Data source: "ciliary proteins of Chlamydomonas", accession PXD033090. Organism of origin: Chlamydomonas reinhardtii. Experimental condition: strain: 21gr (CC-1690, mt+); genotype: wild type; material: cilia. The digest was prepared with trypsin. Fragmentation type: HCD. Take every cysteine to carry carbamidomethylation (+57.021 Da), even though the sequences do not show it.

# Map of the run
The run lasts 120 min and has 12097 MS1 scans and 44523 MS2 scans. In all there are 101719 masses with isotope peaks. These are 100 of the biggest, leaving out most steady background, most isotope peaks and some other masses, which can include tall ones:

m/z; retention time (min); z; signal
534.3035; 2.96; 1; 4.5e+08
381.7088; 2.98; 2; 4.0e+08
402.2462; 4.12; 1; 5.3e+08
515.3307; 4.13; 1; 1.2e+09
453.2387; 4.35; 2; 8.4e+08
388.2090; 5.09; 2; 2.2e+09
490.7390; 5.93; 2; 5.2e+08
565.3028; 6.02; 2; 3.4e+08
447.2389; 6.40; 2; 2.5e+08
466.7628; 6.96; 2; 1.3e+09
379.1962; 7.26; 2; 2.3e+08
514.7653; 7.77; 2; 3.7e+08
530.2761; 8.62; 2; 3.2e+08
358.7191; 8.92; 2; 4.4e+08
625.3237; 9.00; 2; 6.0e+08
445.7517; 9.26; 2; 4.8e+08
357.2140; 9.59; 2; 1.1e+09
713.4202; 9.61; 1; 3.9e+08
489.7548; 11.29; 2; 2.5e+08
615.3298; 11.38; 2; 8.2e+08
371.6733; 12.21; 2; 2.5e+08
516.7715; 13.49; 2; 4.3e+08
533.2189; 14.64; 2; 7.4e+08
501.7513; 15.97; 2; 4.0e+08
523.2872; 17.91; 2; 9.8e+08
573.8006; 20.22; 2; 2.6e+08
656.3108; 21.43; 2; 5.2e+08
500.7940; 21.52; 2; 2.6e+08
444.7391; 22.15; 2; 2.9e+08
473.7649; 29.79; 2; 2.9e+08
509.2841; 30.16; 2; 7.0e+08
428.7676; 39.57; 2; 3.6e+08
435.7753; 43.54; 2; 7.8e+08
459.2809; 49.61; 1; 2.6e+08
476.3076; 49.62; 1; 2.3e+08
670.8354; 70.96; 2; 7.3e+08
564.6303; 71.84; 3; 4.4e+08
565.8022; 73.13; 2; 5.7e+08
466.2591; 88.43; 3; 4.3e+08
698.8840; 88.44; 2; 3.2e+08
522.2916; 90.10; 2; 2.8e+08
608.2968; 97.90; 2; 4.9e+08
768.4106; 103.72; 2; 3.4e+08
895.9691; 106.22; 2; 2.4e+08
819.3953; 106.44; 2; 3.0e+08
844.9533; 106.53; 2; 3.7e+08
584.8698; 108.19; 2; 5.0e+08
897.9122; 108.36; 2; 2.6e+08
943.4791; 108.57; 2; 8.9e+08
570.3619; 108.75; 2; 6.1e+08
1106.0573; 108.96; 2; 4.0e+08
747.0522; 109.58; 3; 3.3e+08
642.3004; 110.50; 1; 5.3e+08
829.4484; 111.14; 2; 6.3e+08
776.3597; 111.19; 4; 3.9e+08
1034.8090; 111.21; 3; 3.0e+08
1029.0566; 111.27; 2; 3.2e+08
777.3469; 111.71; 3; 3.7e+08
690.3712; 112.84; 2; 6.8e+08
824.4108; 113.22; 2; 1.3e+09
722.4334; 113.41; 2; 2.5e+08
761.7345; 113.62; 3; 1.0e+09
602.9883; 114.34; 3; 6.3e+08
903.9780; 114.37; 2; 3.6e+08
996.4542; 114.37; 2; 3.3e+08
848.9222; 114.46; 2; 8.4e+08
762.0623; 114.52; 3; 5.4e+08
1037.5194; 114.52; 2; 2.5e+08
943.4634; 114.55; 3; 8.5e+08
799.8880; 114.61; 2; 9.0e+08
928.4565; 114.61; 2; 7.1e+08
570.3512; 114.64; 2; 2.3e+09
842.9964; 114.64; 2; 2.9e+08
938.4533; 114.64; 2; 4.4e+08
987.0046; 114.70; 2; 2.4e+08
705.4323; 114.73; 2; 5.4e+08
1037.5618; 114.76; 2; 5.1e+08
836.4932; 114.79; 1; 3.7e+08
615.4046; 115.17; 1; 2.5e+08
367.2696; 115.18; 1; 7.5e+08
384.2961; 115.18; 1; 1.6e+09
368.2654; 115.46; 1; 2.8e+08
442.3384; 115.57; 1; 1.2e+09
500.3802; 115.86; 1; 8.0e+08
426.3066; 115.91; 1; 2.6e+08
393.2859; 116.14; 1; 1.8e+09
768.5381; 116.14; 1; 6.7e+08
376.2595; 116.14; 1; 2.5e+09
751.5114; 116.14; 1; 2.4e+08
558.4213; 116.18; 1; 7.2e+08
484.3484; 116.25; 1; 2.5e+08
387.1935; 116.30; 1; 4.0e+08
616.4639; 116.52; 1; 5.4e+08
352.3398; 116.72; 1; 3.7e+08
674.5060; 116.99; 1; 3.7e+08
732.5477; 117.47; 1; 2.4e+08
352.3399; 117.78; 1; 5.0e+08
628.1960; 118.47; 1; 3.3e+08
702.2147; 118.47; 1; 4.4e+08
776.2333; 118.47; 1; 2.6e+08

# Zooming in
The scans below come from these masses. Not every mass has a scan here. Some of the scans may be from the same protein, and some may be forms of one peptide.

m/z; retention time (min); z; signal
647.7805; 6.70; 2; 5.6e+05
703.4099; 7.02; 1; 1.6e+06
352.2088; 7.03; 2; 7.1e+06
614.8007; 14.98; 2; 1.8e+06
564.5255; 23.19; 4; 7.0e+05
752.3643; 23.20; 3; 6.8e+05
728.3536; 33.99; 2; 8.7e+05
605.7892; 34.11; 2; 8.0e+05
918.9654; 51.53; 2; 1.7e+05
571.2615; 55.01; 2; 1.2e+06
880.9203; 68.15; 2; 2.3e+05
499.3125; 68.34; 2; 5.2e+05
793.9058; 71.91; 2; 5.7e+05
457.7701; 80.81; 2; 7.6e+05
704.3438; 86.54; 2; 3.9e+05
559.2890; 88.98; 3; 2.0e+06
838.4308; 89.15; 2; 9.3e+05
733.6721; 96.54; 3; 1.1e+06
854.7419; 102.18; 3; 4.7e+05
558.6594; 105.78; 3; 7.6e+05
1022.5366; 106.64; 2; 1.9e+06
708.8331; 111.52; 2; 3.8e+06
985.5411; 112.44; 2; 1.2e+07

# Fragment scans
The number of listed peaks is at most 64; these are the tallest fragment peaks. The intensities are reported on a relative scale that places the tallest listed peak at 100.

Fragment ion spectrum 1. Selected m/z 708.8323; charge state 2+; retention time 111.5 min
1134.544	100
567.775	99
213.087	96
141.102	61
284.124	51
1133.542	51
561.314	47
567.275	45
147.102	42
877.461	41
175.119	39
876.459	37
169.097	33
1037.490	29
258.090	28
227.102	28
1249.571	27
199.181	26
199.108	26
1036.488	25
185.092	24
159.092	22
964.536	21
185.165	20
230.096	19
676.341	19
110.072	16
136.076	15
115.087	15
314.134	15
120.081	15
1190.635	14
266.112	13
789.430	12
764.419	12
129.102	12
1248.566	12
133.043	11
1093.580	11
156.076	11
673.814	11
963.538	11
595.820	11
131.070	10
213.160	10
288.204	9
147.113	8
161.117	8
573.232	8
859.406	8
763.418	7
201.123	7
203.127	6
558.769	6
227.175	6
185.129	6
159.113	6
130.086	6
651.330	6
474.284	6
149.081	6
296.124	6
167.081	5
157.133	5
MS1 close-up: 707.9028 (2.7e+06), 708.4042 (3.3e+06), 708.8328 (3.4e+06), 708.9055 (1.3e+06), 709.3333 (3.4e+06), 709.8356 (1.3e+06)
Match: APDPCSLDSWLR (prob. 0.99)
Protein: Uncharacterized protein (CHLRE_14g630200v5, A0A2K3CYM6)
Identified fragments:
175.119 → y1
288.204 → y2
474.284 → y3
561.314 → y4
676.341 → y5
789.430 → y6
876.459 → y7
1036.488 → y8
1133.542 → y9
567.275 → y9++
1248.566 → y10
169.097 → b2
284.124 → b3
266.112 → b3-H2O
141.102 → a2
573.232 → internal PCSLD
133.043 → imm. C(cam)
159.092 → imm. W
877.461 → y7 isotope
1037.490 → y8 isotope

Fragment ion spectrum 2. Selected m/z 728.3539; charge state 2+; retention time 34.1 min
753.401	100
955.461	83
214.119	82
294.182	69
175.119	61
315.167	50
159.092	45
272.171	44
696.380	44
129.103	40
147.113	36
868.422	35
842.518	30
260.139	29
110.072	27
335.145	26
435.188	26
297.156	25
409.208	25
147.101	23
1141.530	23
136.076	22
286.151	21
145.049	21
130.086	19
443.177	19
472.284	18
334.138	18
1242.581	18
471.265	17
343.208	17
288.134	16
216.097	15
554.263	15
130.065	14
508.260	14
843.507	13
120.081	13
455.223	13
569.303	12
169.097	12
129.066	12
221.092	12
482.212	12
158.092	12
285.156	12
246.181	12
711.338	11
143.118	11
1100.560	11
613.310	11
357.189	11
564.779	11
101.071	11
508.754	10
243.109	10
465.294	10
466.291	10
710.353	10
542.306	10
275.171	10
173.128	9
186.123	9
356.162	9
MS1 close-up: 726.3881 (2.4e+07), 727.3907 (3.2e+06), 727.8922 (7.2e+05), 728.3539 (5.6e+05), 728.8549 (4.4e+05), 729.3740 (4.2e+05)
Match: VNTWSDGPGAQAPR (prob. 0.99)
Protein: Probable ubiquitin carboxyl-terminal hydrolase MINDY-4 (CHLRE_06g286600v5, A0A2K3DQ08)
Identified fragments:
175.119 → y1
272.171 → y2
343.208 → y3
471.265 → y4
542.306 → y5
696.380 → y7
753.401 → y8
868.422 → y9
955.461 → y10
1141.530 → y11
1242.581 → y12
214.119 → b2
315.167 → b3
158.092 → y1-NH3
297.156 → b3-H2O
186.123 → a2
129.066 → internal GA
169.097 → internal AP
216.097 → internal NT
260.139 → internal TW-CO
288.134 → internal TW
101.071 → imm. Q
159.092 → imm. W

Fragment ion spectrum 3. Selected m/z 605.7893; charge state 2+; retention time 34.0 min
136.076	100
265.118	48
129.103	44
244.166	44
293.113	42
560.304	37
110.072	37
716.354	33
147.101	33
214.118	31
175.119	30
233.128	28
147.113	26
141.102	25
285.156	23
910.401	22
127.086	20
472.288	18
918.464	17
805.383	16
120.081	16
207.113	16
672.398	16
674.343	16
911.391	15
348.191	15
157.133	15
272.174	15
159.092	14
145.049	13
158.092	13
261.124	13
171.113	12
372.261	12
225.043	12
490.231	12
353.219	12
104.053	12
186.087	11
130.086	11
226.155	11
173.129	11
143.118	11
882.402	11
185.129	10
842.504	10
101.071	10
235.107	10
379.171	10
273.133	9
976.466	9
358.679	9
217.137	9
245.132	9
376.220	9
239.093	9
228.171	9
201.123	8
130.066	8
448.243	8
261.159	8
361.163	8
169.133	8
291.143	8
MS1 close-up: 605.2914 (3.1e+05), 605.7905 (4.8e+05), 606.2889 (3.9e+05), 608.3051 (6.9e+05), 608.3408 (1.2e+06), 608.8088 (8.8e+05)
Match: YELMNPSTQK (prob. 0.90)
Protein: Eukaryotic release factor 1 (CHLRE_13g587050v5, Q8VZZ5)
Identified fragments:
147.113 → y1
376.220 → y3
560.304 → y5
674.343 → y6
805.383 → y7
918.464 → y8
293.113 → b2
129.103 → y1-H2O
130.086 → y1-NH3
265.118 → a2
101.071 → imm. Q
104.053 → imm. M
136.076 → imm. Y

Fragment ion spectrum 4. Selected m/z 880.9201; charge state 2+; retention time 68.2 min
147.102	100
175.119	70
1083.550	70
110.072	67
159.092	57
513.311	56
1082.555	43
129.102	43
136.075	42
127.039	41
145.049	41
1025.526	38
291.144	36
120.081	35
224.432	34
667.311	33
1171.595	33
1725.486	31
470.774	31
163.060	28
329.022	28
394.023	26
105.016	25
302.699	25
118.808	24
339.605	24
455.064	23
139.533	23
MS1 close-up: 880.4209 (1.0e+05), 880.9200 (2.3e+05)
Match: STDWTSGPANTEPLQR as its M+1 isotope (prob. 0.90)
Protein: Uncharacterized protein (CHLRE_07g322850v5, A0A2K3DJ56)
Identified fragments:
175.119 → y1
513.311 → y4
1025.526 → y9
1082.555 → y10
159.092 → imm. W
1083.550 → y10 isotope

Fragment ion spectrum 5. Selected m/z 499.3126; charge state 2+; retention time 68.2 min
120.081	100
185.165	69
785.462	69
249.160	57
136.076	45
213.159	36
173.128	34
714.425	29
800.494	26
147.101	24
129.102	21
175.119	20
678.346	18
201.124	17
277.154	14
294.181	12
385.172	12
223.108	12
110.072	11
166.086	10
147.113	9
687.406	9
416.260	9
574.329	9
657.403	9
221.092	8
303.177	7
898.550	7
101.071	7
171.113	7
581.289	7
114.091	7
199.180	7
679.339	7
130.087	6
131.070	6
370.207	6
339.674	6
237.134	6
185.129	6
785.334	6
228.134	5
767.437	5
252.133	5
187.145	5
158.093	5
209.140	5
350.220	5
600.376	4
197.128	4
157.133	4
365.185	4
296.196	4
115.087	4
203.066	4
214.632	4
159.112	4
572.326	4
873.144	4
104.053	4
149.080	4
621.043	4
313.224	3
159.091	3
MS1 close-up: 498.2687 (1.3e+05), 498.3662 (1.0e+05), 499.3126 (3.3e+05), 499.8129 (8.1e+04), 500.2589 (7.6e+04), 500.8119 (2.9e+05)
Match: VLAGGALLGAR (prob. 0.99)
Protein: Disease resistance R13L4/SHOC-2-like LRR domain-containing protein (CHLRE_12g503600v5, A0A2K3D326)
Identified fragments:
175.119 → y1
303.177 → y3
416.260 → y4
600.376 → y6
657.403 → y7
714.425 → y8
785.462 → y9
898.550 → y10
213.159 → b2
158.093 → y1-NH3
185.165 → a2

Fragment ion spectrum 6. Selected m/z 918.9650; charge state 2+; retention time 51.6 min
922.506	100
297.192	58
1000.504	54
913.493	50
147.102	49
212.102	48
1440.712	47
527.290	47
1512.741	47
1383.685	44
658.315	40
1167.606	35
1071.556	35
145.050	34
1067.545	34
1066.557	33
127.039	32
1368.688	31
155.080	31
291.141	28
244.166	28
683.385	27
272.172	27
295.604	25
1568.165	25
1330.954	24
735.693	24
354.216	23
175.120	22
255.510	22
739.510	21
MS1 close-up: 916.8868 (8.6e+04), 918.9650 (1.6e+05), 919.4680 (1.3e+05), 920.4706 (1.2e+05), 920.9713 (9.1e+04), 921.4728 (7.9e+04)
Match: GPGLGSGSGTGSPAAGVSPAPR (prob. 0.99)
Protein: Probable ubiquitin carboxyl-terminal hydrolase MINDY-4 (CHLRE_06g286600v5, A0A2K3DQ08)
Identified fragments:
175.120 → y1
272.172 → y2
527.290 → y5
683.385 → y7
922.506 → y10
1066.557 → y12
1167.606 → y13
1368.688 → y16
1512.741 → y18
155.080 → b2
212.102 → b3

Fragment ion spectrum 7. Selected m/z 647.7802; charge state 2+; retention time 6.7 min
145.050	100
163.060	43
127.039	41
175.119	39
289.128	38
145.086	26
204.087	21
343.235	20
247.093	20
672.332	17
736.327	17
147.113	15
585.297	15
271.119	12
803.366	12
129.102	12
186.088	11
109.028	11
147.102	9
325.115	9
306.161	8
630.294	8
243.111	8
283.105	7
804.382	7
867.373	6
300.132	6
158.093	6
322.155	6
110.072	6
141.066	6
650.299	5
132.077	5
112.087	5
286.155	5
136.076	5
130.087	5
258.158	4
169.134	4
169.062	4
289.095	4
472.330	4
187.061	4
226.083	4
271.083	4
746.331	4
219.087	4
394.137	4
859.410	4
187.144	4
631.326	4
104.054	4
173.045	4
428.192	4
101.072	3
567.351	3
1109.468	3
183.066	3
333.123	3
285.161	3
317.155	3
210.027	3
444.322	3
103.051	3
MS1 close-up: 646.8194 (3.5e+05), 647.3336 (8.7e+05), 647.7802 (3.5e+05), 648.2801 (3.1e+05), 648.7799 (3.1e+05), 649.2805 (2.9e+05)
Match: ANNQMSPTEM[Oxidation]R (prob. 0.70); ANNQM[Oxidation]SPTEMR (prob. 0.30)
The doubt is over which residue is modified.
Protein: Uncharacterized protein (CHLRE_14g630200v5, A0A2K3CYM6)
Identified fragments under the best match:
175.119 → y1
322.155 → y2
736.327 → y6
867.373 → y7
1109.468 → y9
186.088 → b2
300.132 → b3
428.192 → b4
258.158 → y2-CH4SO
585.297 → y5-CH4SO
672.332 → y6-CH4SO
169.062 → b2-NH3
283.105 → b3-NH3
158.093 → a2
101.072 → imm. Q
104.054 → imm. M
112.087 → imm. R-NH3

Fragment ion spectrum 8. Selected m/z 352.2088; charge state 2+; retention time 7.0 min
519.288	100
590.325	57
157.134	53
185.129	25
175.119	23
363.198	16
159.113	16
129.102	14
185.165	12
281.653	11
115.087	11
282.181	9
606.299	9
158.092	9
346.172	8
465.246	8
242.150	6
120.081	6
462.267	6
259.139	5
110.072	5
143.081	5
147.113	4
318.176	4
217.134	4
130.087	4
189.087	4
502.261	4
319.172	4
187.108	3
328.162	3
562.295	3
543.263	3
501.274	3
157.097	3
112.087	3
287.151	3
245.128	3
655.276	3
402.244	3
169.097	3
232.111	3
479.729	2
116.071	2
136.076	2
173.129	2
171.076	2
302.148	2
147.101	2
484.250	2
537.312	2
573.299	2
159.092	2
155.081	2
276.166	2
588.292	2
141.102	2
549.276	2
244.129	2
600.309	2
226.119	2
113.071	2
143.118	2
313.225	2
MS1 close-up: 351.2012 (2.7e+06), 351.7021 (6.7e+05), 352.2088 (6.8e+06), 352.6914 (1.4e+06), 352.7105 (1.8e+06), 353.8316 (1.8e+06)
Match: LAGVSTR (prob. 0.99)
Protein: Uncharacterized protein (CHLRE_14g630200v5, A0A2K3CYM6)
Identified fragments:
175.119 → y1
276.166 → y2
363.198 → y3
462.267 → y4
519.288 → y5
590.325 → y6
185.129 → b2
242.150 → b3
158.092 → y1-NH3
259.139 → y2-NH3
346.172 → y3-NH3
501.274 → y5-H2O
502.261 → y5-NH3
573.299 → y6-NH3
287.151 → y6-NH3++
157.134 → a2
129.102 → internal GV-CO
157.097 → internal GV
159.113 → internal VS-CO
169.097 → internal VS-H2O
171.076 → internal ST-H2O
187.108 → internal VS
189.087 → internal ST
226.119 → internal GVS-H2O
244.129 → internal GVS
112.087 → imm. R-NH3

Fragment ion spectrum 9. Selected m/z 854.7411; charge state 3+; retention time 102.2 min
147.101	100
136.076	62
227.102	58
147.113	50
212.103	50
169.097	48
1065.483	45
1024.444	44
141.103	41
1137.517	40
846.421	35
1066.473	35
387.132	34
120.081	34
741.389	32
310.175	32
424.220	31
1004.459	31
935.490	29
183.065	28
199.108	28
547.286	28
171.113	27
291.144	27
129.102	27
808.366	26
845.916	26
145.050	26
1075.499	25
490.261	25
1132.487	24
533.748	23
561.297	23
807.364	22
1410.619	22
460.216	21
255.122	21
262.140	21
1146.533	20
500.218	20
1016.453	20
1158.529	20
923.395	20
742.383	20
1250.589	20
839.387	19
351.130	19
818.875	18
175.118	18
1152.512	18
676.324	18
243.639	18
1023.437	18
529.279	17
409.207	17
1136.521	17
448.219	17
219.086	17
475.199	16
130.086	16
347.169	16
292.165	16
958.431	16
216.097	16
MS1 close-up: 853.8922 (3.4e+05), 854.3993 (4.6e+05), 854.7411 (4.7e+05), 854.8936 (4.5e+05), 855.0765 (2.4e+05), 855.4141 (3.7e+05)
Match: PPPPPPPPSAPNFDSPEYDASQQK as its M+2 isotope (prob. 0.90)
Protein: Uncharacterized protein (CHLRE_14g630200v5, A0A2K3CYM6)
Identified fragments:
147.113 → y1
490.261 → y4
561.297 → y5
676.324 → y6
839.387 → y7
1065.483 → y9
1152.512 → y10
292.165 → b3
935.490 → b10
129.102 → y1-H2O
130.086 → y1-NH3
547.286 → internal PPPPSA
120.081 → imm. F
136.076 → imm. Y

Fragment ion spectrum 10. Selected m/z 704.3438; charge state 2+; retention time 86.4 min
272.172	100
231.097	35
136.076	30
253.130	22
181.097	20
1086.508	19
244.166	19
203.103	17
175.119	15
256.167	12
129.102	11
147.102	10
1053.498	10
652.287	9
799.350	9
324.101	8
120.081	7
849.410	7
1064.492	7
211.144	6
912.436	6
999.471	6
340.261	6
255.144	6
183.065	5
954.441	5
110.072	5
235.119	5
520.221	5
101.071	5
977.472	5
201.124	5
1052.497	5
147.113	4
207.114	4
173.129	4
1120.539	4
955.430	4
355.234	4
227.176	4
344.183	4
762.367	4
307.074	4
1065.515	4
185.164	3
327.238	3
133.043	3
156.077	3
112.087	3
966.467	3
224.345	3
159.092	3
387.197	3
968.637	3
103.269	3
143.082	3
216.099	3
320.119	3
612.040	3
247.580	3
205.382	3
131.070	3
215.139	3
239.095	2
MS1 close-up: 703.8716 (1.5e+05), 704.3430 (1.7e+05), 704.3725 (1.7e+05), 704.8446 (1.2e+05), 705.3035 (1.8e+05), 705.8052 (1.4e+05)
Match: TELSQSDIFDPR (prob. 0.99)
Protein: Eukaryotic release factor 1 (CHLRE_13g587050v5, Q8VZZ5)
Identified fragments:
175.119 → y1
272.172 → y2
387.197 → y3
762.367 → y6
849.410 → y7
977.472 → y8
1064.492 → y9
231.097 → b2
344.183 → b3
255.144 → y2-NH3
203.103 → a2
101.071 → imm. Q
112.087 → imm. R-NH3
120.081 → imm. F
Probable second peptide in the scan: YCSSLFGCYPR/2 at m/z 705.30, with b2 324.101, y5 652.287, y6 799.350, y7 912.436, y8 999.471, y9 1086.508

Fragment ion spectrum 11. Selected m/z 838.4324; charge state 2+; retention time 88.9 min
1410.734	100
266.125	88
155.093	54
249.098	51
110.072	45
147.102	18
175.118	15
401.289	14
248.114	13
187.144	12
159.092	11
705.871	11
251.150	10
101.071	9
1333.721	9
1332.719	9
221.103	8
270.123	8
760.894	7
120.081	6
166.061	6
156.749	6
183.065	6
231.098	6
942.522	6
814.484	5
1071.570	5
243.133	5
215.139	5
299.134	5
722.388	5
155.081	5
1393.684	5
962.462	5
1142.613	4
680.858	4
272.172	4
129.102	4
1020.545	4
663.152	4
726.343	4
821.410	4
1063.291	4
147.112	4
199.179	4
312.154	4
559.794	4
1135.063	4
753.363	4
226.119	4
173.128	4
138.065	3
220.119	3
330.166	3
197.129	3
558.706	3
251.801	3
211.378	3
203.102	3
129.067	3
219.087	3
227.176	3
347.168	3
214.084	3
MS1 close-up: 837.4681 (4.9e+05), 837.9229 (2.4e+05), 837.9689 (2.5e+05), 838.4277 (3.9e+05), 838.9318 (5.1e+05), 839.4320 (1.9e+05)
Match: HQPGNAEQAVQDLIR (prob. 0.99)
Protein: Uncharacterized protein (CHLRE_14g630200v5, A0A2K3CYM6)
Identified fragments:
175.118 → y1
401.289 → y3
814.484 → y7
942.522 → y8
1071.570 → y9
1142.613 → y10
1410.734 → y13
705.871 → y13++
266.125 → b2
760.894 → y14-H2O++
248.114 → b2-H2O
249.098 → b2-NH3
155.081 → internal PG
199.179 → internal LI-CO
226.119 → internal QP
227.176 → internal LI
101.071 → imm. Q
110.072 → imm. H

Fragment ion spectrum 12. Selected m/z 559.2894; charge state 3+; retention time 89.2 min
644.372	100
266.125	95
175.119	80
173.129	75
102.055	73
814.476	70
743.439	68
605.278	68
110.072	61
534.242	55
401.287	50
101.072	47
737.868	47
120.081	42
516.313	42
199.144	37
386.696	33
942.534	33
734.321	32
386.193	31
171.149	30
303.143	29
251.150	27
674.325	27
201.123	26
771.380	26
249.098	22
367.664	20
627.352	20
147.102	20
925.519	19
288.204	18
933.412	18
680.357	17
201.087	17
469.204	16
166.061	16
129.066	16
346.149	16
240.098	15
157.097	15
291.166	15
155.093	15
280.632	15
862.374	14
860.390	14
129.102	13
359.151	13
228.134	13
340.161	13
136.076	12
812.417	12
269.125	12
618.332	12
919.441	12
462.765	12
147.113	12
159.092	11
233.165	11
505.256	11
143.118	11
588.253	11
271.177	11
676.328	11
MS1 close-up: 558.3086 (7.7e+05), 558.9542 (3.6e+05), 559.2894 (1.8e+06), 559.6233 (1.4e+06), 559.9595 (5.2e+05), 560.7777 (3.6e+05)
The same neutral mass as scan 11, in a different charge state and at about the same time. Recurring here: that scan's b2, y1, y3, y7 and y8.
Match: HQPGNAEQAVQDLIR (prob. 0.99)
Protein: Uncharacterized protein (CHLRE_14g630200v5, A0A2K3CYM6)
Identified fragments:
175.119 → y1
288.204 → y2
401.287 → y3
516.313 → y4
644.372 → y5
743.439 → y6
814.476 → y7
942.534 → y8
266.125 → b2
534.242 → b5
605.278 → b6
303.143 → b6++
734.321 → b7
367.664 → b7++
862.374 → b8
933.412 → b9
271.177 → y2-NH3
627.352 → y5-NH3
462.765 → y8-H2O++
249.098 → b2-NH3
346.149 → b3-NH3
588.253 → b6-NH3
359.151 → b7-NH3++
201.087 → internal AE
228.134 → internal VQ
269.125 → internal PGN
340.161 → internal PGNA
469.204 → internal PGNAE
101.072 → imm. Q
102.055 → imm. E
110.072 → imm. H

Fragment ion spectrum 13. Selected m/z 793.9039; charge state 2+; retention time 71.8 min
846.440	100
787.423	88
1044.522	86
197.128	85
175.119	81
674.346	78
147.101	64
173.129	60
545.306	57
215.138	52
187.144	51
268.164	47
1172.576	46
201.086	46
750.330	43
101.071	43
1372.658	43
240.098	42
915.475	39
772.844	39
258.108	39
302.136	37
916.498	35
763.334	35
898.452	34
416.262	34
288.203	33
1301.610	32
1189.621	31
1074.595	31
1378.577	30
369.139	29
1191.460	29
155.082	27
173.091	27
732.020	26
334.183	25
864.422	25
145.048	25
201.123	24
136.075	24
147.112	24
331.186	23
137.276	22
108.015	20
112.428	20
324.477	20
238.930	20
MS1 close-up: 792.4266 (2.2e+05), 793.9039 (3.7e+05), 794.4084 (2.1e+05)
Match: LTAEQEQLEEQLR (prob. 0.99)
Protein: Uncharacterized protein (CHLRE_14g630200v5, A0A2K3CYM6)
Identified fragments:
175.119 → y1
288.203 → y2
416.262 → y3
545.306 → y4
674.346 → y5
787.423 → y6
915.475 → y7
1044.522 → y8
1172.576 → y9
1301.610 → y10
1372.658 → y11
215.138 → b2
898.452 → y7-NH3
197.128 → b2-H2O
268.164 → b3-H2O
187.144 → a2
155.082 → internal TA-H2O
173.091 → internal TA
201.086 → internal AE
240.098 → internal EQ-H2O
258.108 → internal EQ
101.071 → imm. Q

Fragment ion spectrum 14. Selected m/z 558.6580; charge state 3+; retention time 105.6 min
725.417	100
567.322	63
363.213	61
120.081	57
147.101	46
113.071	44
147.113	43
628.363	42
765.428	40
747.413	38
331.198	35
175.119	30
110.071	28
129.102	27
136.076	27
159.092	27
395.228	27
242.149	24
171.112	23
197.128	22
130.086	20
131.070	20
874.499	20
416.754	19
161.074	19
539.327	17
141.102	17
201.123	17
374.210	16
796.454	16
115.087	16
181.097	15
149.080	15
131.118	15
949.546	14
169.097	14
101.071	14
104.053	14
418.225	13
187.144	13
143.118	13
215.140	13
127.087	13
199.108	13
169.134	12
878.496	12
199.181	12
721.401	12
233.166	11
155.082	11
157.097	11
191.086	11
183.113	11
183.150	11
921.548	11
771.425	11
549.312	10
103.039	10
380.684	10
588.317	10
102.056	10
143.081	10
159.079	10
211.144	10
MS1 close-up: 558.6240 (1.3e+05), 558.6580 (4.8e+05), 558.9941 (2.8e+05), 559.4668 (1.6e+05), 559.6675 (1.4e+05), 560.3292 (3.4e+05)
Match: ERAPLPTLAPPLSPSK (prob. 0.99)
Protein: Uncharacterized protein (CHLRE_14g630200v5, A0A2K3CYM6)
Identified fragments:
147.113 → y1
331.198 → y3
418.225 → y4
628.363 → y6
725.417 → y7
363.213 → y7++
796.454 → y8
567.322 → b5
765.428 → b7
878.496 → b8
949.546 → b9
129.102 → y1-H2O
130.086 → y1-NH3
157.097 → y3-H2O++
549.312 → b5-H2O
747.413 → b7-H2O
374.210 → b7-H2O++
102.056 → a1
539.327 → a5
921.548 → a9
395.228 → internal PPLS

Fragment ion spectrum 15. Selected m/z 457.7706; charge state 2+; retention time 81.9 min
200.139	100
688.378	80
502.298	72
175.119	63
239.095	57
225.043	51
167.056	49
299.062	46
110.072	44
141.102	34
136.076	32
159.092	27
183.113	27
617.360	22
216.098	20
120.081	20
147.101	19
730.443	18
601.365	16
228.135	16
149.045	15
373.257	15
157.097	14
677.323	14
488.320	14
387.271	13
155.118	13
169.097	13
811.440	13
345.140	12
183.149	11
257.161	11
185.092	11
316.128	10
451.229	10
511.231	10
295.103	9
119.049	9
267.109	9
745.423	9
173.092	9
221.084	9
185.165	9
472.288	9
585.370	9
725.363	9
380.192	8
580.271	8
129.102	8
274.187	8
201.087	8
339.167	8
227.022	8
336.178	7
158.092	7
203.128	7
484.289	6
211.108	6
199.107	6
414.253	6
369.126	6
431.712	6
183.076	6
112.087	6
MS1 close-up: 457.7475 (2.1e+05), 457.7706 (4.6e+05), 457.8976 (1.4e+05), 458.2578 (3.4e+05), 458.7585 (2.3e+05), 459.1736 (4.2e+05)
Match: EALVDLVR (prob. 0.99)
Protein: Probable ubiquitin carboxyl-terminal hydrolase MINDY-4 (CHLRE_06g286600v5, A0A2K3DQ08)
Identified fragments:
175.119 → y1
274.187 → y2
387.271 → y3
502.298 → y4
601.365 → y5
201.087 → b2
158.092 → y1-NH3
257.161 → y2-NH3
484.289 → y4-H2O
183.076 → b2-H2O
173.092 → a2
112.087 → imm. R-NH3

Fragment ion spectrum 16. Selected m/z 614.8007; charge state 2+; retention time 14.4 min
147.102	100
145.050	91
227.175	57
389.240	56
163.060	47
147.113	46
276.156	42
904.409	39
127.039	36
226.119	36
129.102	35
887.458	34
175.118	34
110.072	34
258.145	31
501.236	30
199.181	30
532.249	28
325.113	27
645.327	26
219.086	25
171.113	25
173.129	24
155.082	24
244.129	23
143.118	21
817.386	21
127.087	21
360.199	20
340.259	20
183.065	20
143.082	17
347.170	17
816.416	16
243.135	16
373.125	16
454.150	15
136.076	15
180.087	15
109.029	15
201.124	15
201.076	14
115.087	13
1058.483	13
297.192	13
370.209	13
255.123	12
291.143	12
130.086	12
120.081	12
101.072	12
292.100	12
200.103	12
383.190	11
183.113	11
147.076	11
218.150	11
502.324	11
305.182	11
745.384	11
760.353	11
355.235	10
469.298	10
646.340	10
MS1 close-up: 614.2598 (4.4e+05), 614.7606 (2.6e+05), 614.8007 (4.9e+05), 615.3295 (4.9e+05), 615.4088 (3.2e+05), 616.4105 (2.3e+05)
Match: VAGPSGDLGDANR (prob. 0.99)
Protein: Uncharacterized protein (CHLRE_14g630200v5, A0A2K3CYM6)
Identified fragments:
175.118 → y1
360.199 → y3
532.249 → y5
645.327 → y6
760.353 → y7
817.386 → y8
904.409 → y9
501.236 → y10++
1058.483 → y11
171.113 → b2
143.118 → a2

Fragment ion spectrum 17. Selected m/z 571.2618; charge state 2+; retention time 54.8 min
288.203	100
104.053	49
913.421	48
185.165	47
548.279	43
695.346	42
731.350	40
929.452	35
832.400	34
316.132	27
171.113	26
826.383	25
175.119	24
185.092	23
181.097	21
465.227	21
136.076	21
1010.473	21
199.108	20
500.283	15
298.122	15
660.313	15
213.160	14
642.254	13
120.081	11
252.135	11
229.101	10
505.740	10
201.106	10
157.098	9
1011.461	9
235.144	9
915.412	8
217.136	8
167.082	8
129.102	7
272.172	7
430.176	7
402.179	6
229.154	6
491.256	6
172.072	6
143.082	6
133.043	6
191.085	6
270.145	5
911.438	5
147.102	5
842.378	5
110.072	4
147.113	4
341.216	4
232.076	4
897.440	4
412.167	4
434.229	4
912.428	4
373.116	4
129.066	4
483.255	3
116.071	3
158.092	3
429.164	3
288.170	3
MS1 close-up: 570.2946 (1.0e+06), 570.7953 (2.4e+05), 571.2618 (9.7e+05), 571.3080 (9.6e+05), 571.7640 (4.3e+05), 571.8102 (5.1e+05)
Match: MPSMFGGTGTR (prob. 0.99)
Protein: Uncharacterized protein (CHLRE_14g630200v5, A0A2K3CYM6)
Identified fragments:
175.119 → y1
491.256 → y5
548.279 → y6
695.346 → y7
826.383 → y8
913.421 → y9
1010.473 → y10
505.740 → y10++
229.101 → b2
316.132 → b3
158.092 → y1-NH3
298.122 → b3-H2O
429.164 → b4-H2O
201.106 → a2
104.053 → imm. M
120.081 → imm. F
Probable second peptide in the scan: VLPTACPDIR/2 at m/z 571.31, with b2 213.160, y2 288.203, y4 500.283, y5 660.313, y6 731.350, y7 832.400, y8 929.452

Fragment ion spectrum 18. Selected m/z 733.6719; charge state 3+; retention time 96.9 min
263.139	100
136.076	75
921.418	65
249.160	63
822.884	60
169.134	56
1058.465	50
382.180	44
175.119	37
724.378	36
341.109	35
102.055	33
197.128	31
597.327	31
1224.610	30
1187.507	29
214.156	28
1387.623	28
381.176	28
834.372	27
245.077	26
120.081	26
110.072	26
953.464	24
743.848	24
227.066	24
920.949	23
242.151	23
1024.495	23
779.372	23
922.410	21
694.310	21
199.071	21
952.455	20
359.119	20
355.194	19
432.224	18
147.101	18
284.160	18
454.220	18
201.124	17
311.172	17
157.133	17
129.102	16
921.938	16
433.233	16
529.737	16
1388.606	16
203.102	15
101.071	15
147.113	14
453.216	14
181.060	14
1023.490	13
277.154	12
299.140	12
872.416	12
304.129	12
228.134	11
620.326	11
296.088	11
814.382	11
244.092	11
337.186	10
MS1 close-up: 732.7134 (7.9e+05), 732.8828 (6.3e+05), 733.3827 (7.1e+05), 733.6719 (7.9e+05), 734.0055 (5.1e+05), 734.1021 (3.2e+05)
Match: EDNPVSAVSLEHSSWEQER (prob. 0.99)
Protein: Uncharacterized protein (CHLRE_14g630200v5, A0A2K3CYM6)
Identified fragments:
175.119 → y1
432.224 → y3
834.372 → y6
1058.465 → y8
529.737 → y8++
1187.507 → y9
1387.623 → y11
694.310 → y11++
743.848 → y12++
779.372 → y13++
822.884 → y14++
872.416 → y15++
920.949 → y16++
245.077 → b2
359.119 → b3
227.066 → b2-H2O
341.109 → b3-H2O
102.055 → a1
284.160 → internal PVS
311.172 → internal NPV
101.071 → imm. Q
110.072 → imm. H

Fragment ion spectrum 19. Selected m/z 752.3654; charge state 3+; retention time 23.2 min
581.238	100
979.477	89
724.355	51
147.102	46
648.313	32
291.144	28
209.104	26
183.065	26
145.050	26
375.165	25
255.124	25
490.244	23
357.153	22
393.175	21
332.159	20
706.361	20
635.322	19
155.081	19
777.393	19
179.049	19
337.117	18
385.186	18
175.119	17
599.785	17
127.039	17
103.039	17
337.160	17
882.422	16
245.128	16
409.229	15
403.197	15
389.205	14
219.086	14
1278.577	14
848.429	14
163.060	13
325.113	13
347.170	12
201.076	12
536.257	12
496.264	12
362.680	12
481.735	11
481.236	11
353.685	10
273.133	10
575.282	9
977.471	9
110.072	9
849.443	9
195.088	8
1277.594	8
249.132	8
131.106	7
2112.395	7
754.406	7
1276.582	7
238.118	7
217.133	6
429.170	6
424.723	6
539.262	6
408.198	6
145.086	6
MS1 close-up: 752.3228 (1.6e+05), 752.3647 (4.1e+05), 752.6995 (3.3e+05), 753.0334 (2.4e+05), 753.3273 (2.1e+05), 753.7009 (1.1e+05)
Match: AHQAQVAAAEGGGGAPGTPMSPHR (prob. 0.99)
Protein: Uncharacterized protein (CHLRE_14g630200v5, A0A2K3CYM6)
Identified fragments:
175.119 → y1
409.229 → y3
496.264 → y4
724.355 → y6
362.680 → y6++
882.422 → y8
979.477 → y9
490.244 → y9++
1278.577 → y14
209.104 → b2
337.160 → b3
408.198 → b4
536.257 → b5
635.322 → b6
706.361 → b7
353.685 → b7++
777.393 → b8
389.205 → b8++
848.429 → b9
424.723 → b9++
977.471 → b10
1276.582 → b15
481.236 → y9-H2O++
481.735 → y9-NH3++
110.072 → imm. H
1277.594 → b15 isotope

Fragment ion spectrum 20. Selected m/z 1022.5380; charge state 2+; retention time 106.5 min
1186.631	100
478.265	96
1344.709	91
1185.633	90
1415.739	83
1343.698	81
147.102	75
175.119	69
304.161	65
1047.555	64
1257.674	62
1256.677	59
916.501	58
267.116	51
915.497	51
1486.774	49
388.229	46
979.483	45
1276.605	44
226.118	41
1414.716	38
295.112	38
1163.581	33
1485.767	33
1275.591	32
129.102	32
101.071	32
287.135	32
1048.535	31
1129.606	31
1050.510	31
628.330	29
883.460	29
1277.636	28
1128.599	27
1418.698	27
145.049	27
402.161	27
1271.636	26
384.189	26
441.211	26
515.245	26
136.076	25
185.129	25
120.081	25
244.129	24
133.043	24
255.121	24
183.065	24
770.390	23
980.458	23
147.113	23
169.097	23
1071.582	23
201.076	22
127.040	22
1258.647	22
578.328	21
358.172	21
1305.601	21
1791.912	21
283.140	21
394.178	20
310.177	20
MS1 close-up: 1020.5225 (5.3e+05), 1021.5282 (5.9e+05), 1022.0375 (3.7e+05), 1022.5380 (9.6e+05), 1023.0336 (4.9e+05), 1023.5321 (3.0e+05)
Match: GVSVSGAAASAGGGVGSAAAAVAAAR as its M+1 isotope (prob. 0.90)
Protein: Uncharacterized protein (CHLRE_14g630200v5, A0A2K3CYM6)
Identified fragments:
175.119 → y1
388.229 → y4
915.497 → y11
1071.582 → y13
1128.599 → y14
1185.633 → y15
1256.677 → y16
1343.698 → y17
1485.767 → y19
244.129 → b3
770.390 → y20-NH3++
226.118 → b3-H2O
129.102 → a2
287.135 → internal SGAA
916.501 → y11 isotope
1129.606 → y14 isotope
1186.631 → y15 isotope
1257.674 → y16 isotope
1344.709 → y17 isotope
1486.774 → y19 isotope

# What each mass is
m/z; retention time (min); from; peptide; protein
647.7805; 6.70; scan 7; ANNQMSPTEM[Oxidation]R (site uncertain); Uncharacterized protein (A0A2K3CYM6)
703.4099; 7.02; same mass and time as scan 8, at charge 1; LAGVSTR; Uncharacterized protein (A0A2K3CYM6)
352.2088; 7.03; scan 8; LAGVSTR; Uncharacterized protein (A0A2K3CYM6)
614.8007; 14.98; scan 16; VAGPSGDLGDANR; Uncharacterized protein (A0A2K3CYM6)
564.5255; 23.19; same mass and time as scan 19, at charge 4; AHQAQVAAAEGGGGAPGTPMSPHR; Uncharacterized protein (A0A2K3CYM6)
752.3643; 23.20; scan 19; AHQAQVAAAEGGGGAPGTPMSPHR; Uncharacterized protein (A0A2K3CYM6)
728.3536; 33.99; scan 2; VNTWSDGPGAQAPR; Probable ubiquitin carboxyl-terminal hydrolase MINDY-4 (A0A2K3DQ08)
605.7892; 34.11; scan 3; YELMNPSTQK; Eukaryotic release factor 1 (Q8VZZ5)
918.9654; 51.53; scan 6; GPGLGSGSGTGSPAAGVSPAPR; Probable ubiquitin carboxyl-terminal hydrolase MINDY-4 (A0A2K3DQ08)
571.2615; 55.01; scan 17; MPSMFGGTGTR; Uncharacterized protein (A0A2K3CYM6)
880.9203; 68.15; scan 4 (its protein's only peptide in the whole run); STDWTSGPANTEPLQR as its M+1 isotope; Uncharacterized protein (A0A2K3DJ56) (rests on one peptide)
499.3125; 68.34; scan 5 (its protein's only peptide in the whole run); VLAGGALLGAR; Disease resistance R13L4/SHOC-2-like LRR domain-containing protein (A0A2K3D326) (rests on one peptide)
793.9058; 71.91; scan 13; LTAEQEQLEEQLR; Uncharacterized protein (A0A2K3CYM6)
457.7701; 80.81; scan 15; EALVDLVR; Probable ubiquitin carboxyl-terminal hydrolase MINDY-4 (A0A2K3DQ08)
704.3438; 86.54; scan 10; TELSQSDIFDPR; Eukaryotic release factor 1 (Q8VZZ5)
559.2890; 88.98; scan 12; HQPGNAEQAVQDLIR; Uncharacterized protein (A0A2K3CYM6)
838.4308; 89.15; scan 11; HQPGNAEQAVQDLIR; Uncharacterized protein (A0A2K3CYM6)
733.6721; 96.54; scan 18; EDNPVSAVSLEHSSWEQER; Uncharacterized protein (A0A2K3CYM6)
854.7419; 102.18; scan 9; PPPPPPPPSAPNFDSPEYDASQQK as its M+2 isotope; Uncharacterized protein (A0A2K3CYM6)
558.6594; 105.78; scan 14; ERAPLPTLAPPLSPSK; Uncharacterized protein (A0A2K3CYM6)
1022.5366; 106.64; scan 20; GVSVSGAAASAGGGVGSAAAAVAAAR as its M+1 isotope; Uncharacterized protein (A0A2K3CYM6)
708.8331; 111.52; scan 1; APDPCSLDSWLR; Uncharacterized protein (A0A2K3CYM6)
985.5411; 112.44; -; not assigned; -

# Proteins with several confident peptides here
- Scans 1, 7, 8, 9, 11, 12, 13, 14, 16, 17, 18, 19 and 20: 12 peptides of Uncharacterized protein (CHLRE_14g630200v5, A0A2K3CYM6). These scans cover residues 2-40, 87-117, 199-205, 226-238, 308-320, 352-362, 443-477, 499-524 and 616-631 of its 649 residues.
- Scans 2, 6 and 15: 3 peptides of Probable ubiquitin carboxyl-terminal hydrolase MINDY-4 (CHLRE_06g286600v5, A0A2K3DQ08). These scans cover residues 89-102, 205-226 and 447-454 of its 667 residues.
- Scans 3 and 10: 2 peptides of Eukaryotic release factor 1 (CHLRE_13g587050v5, Q8VZZ5). These scans cover residues 233-244 and 330-339 of its 438 residues.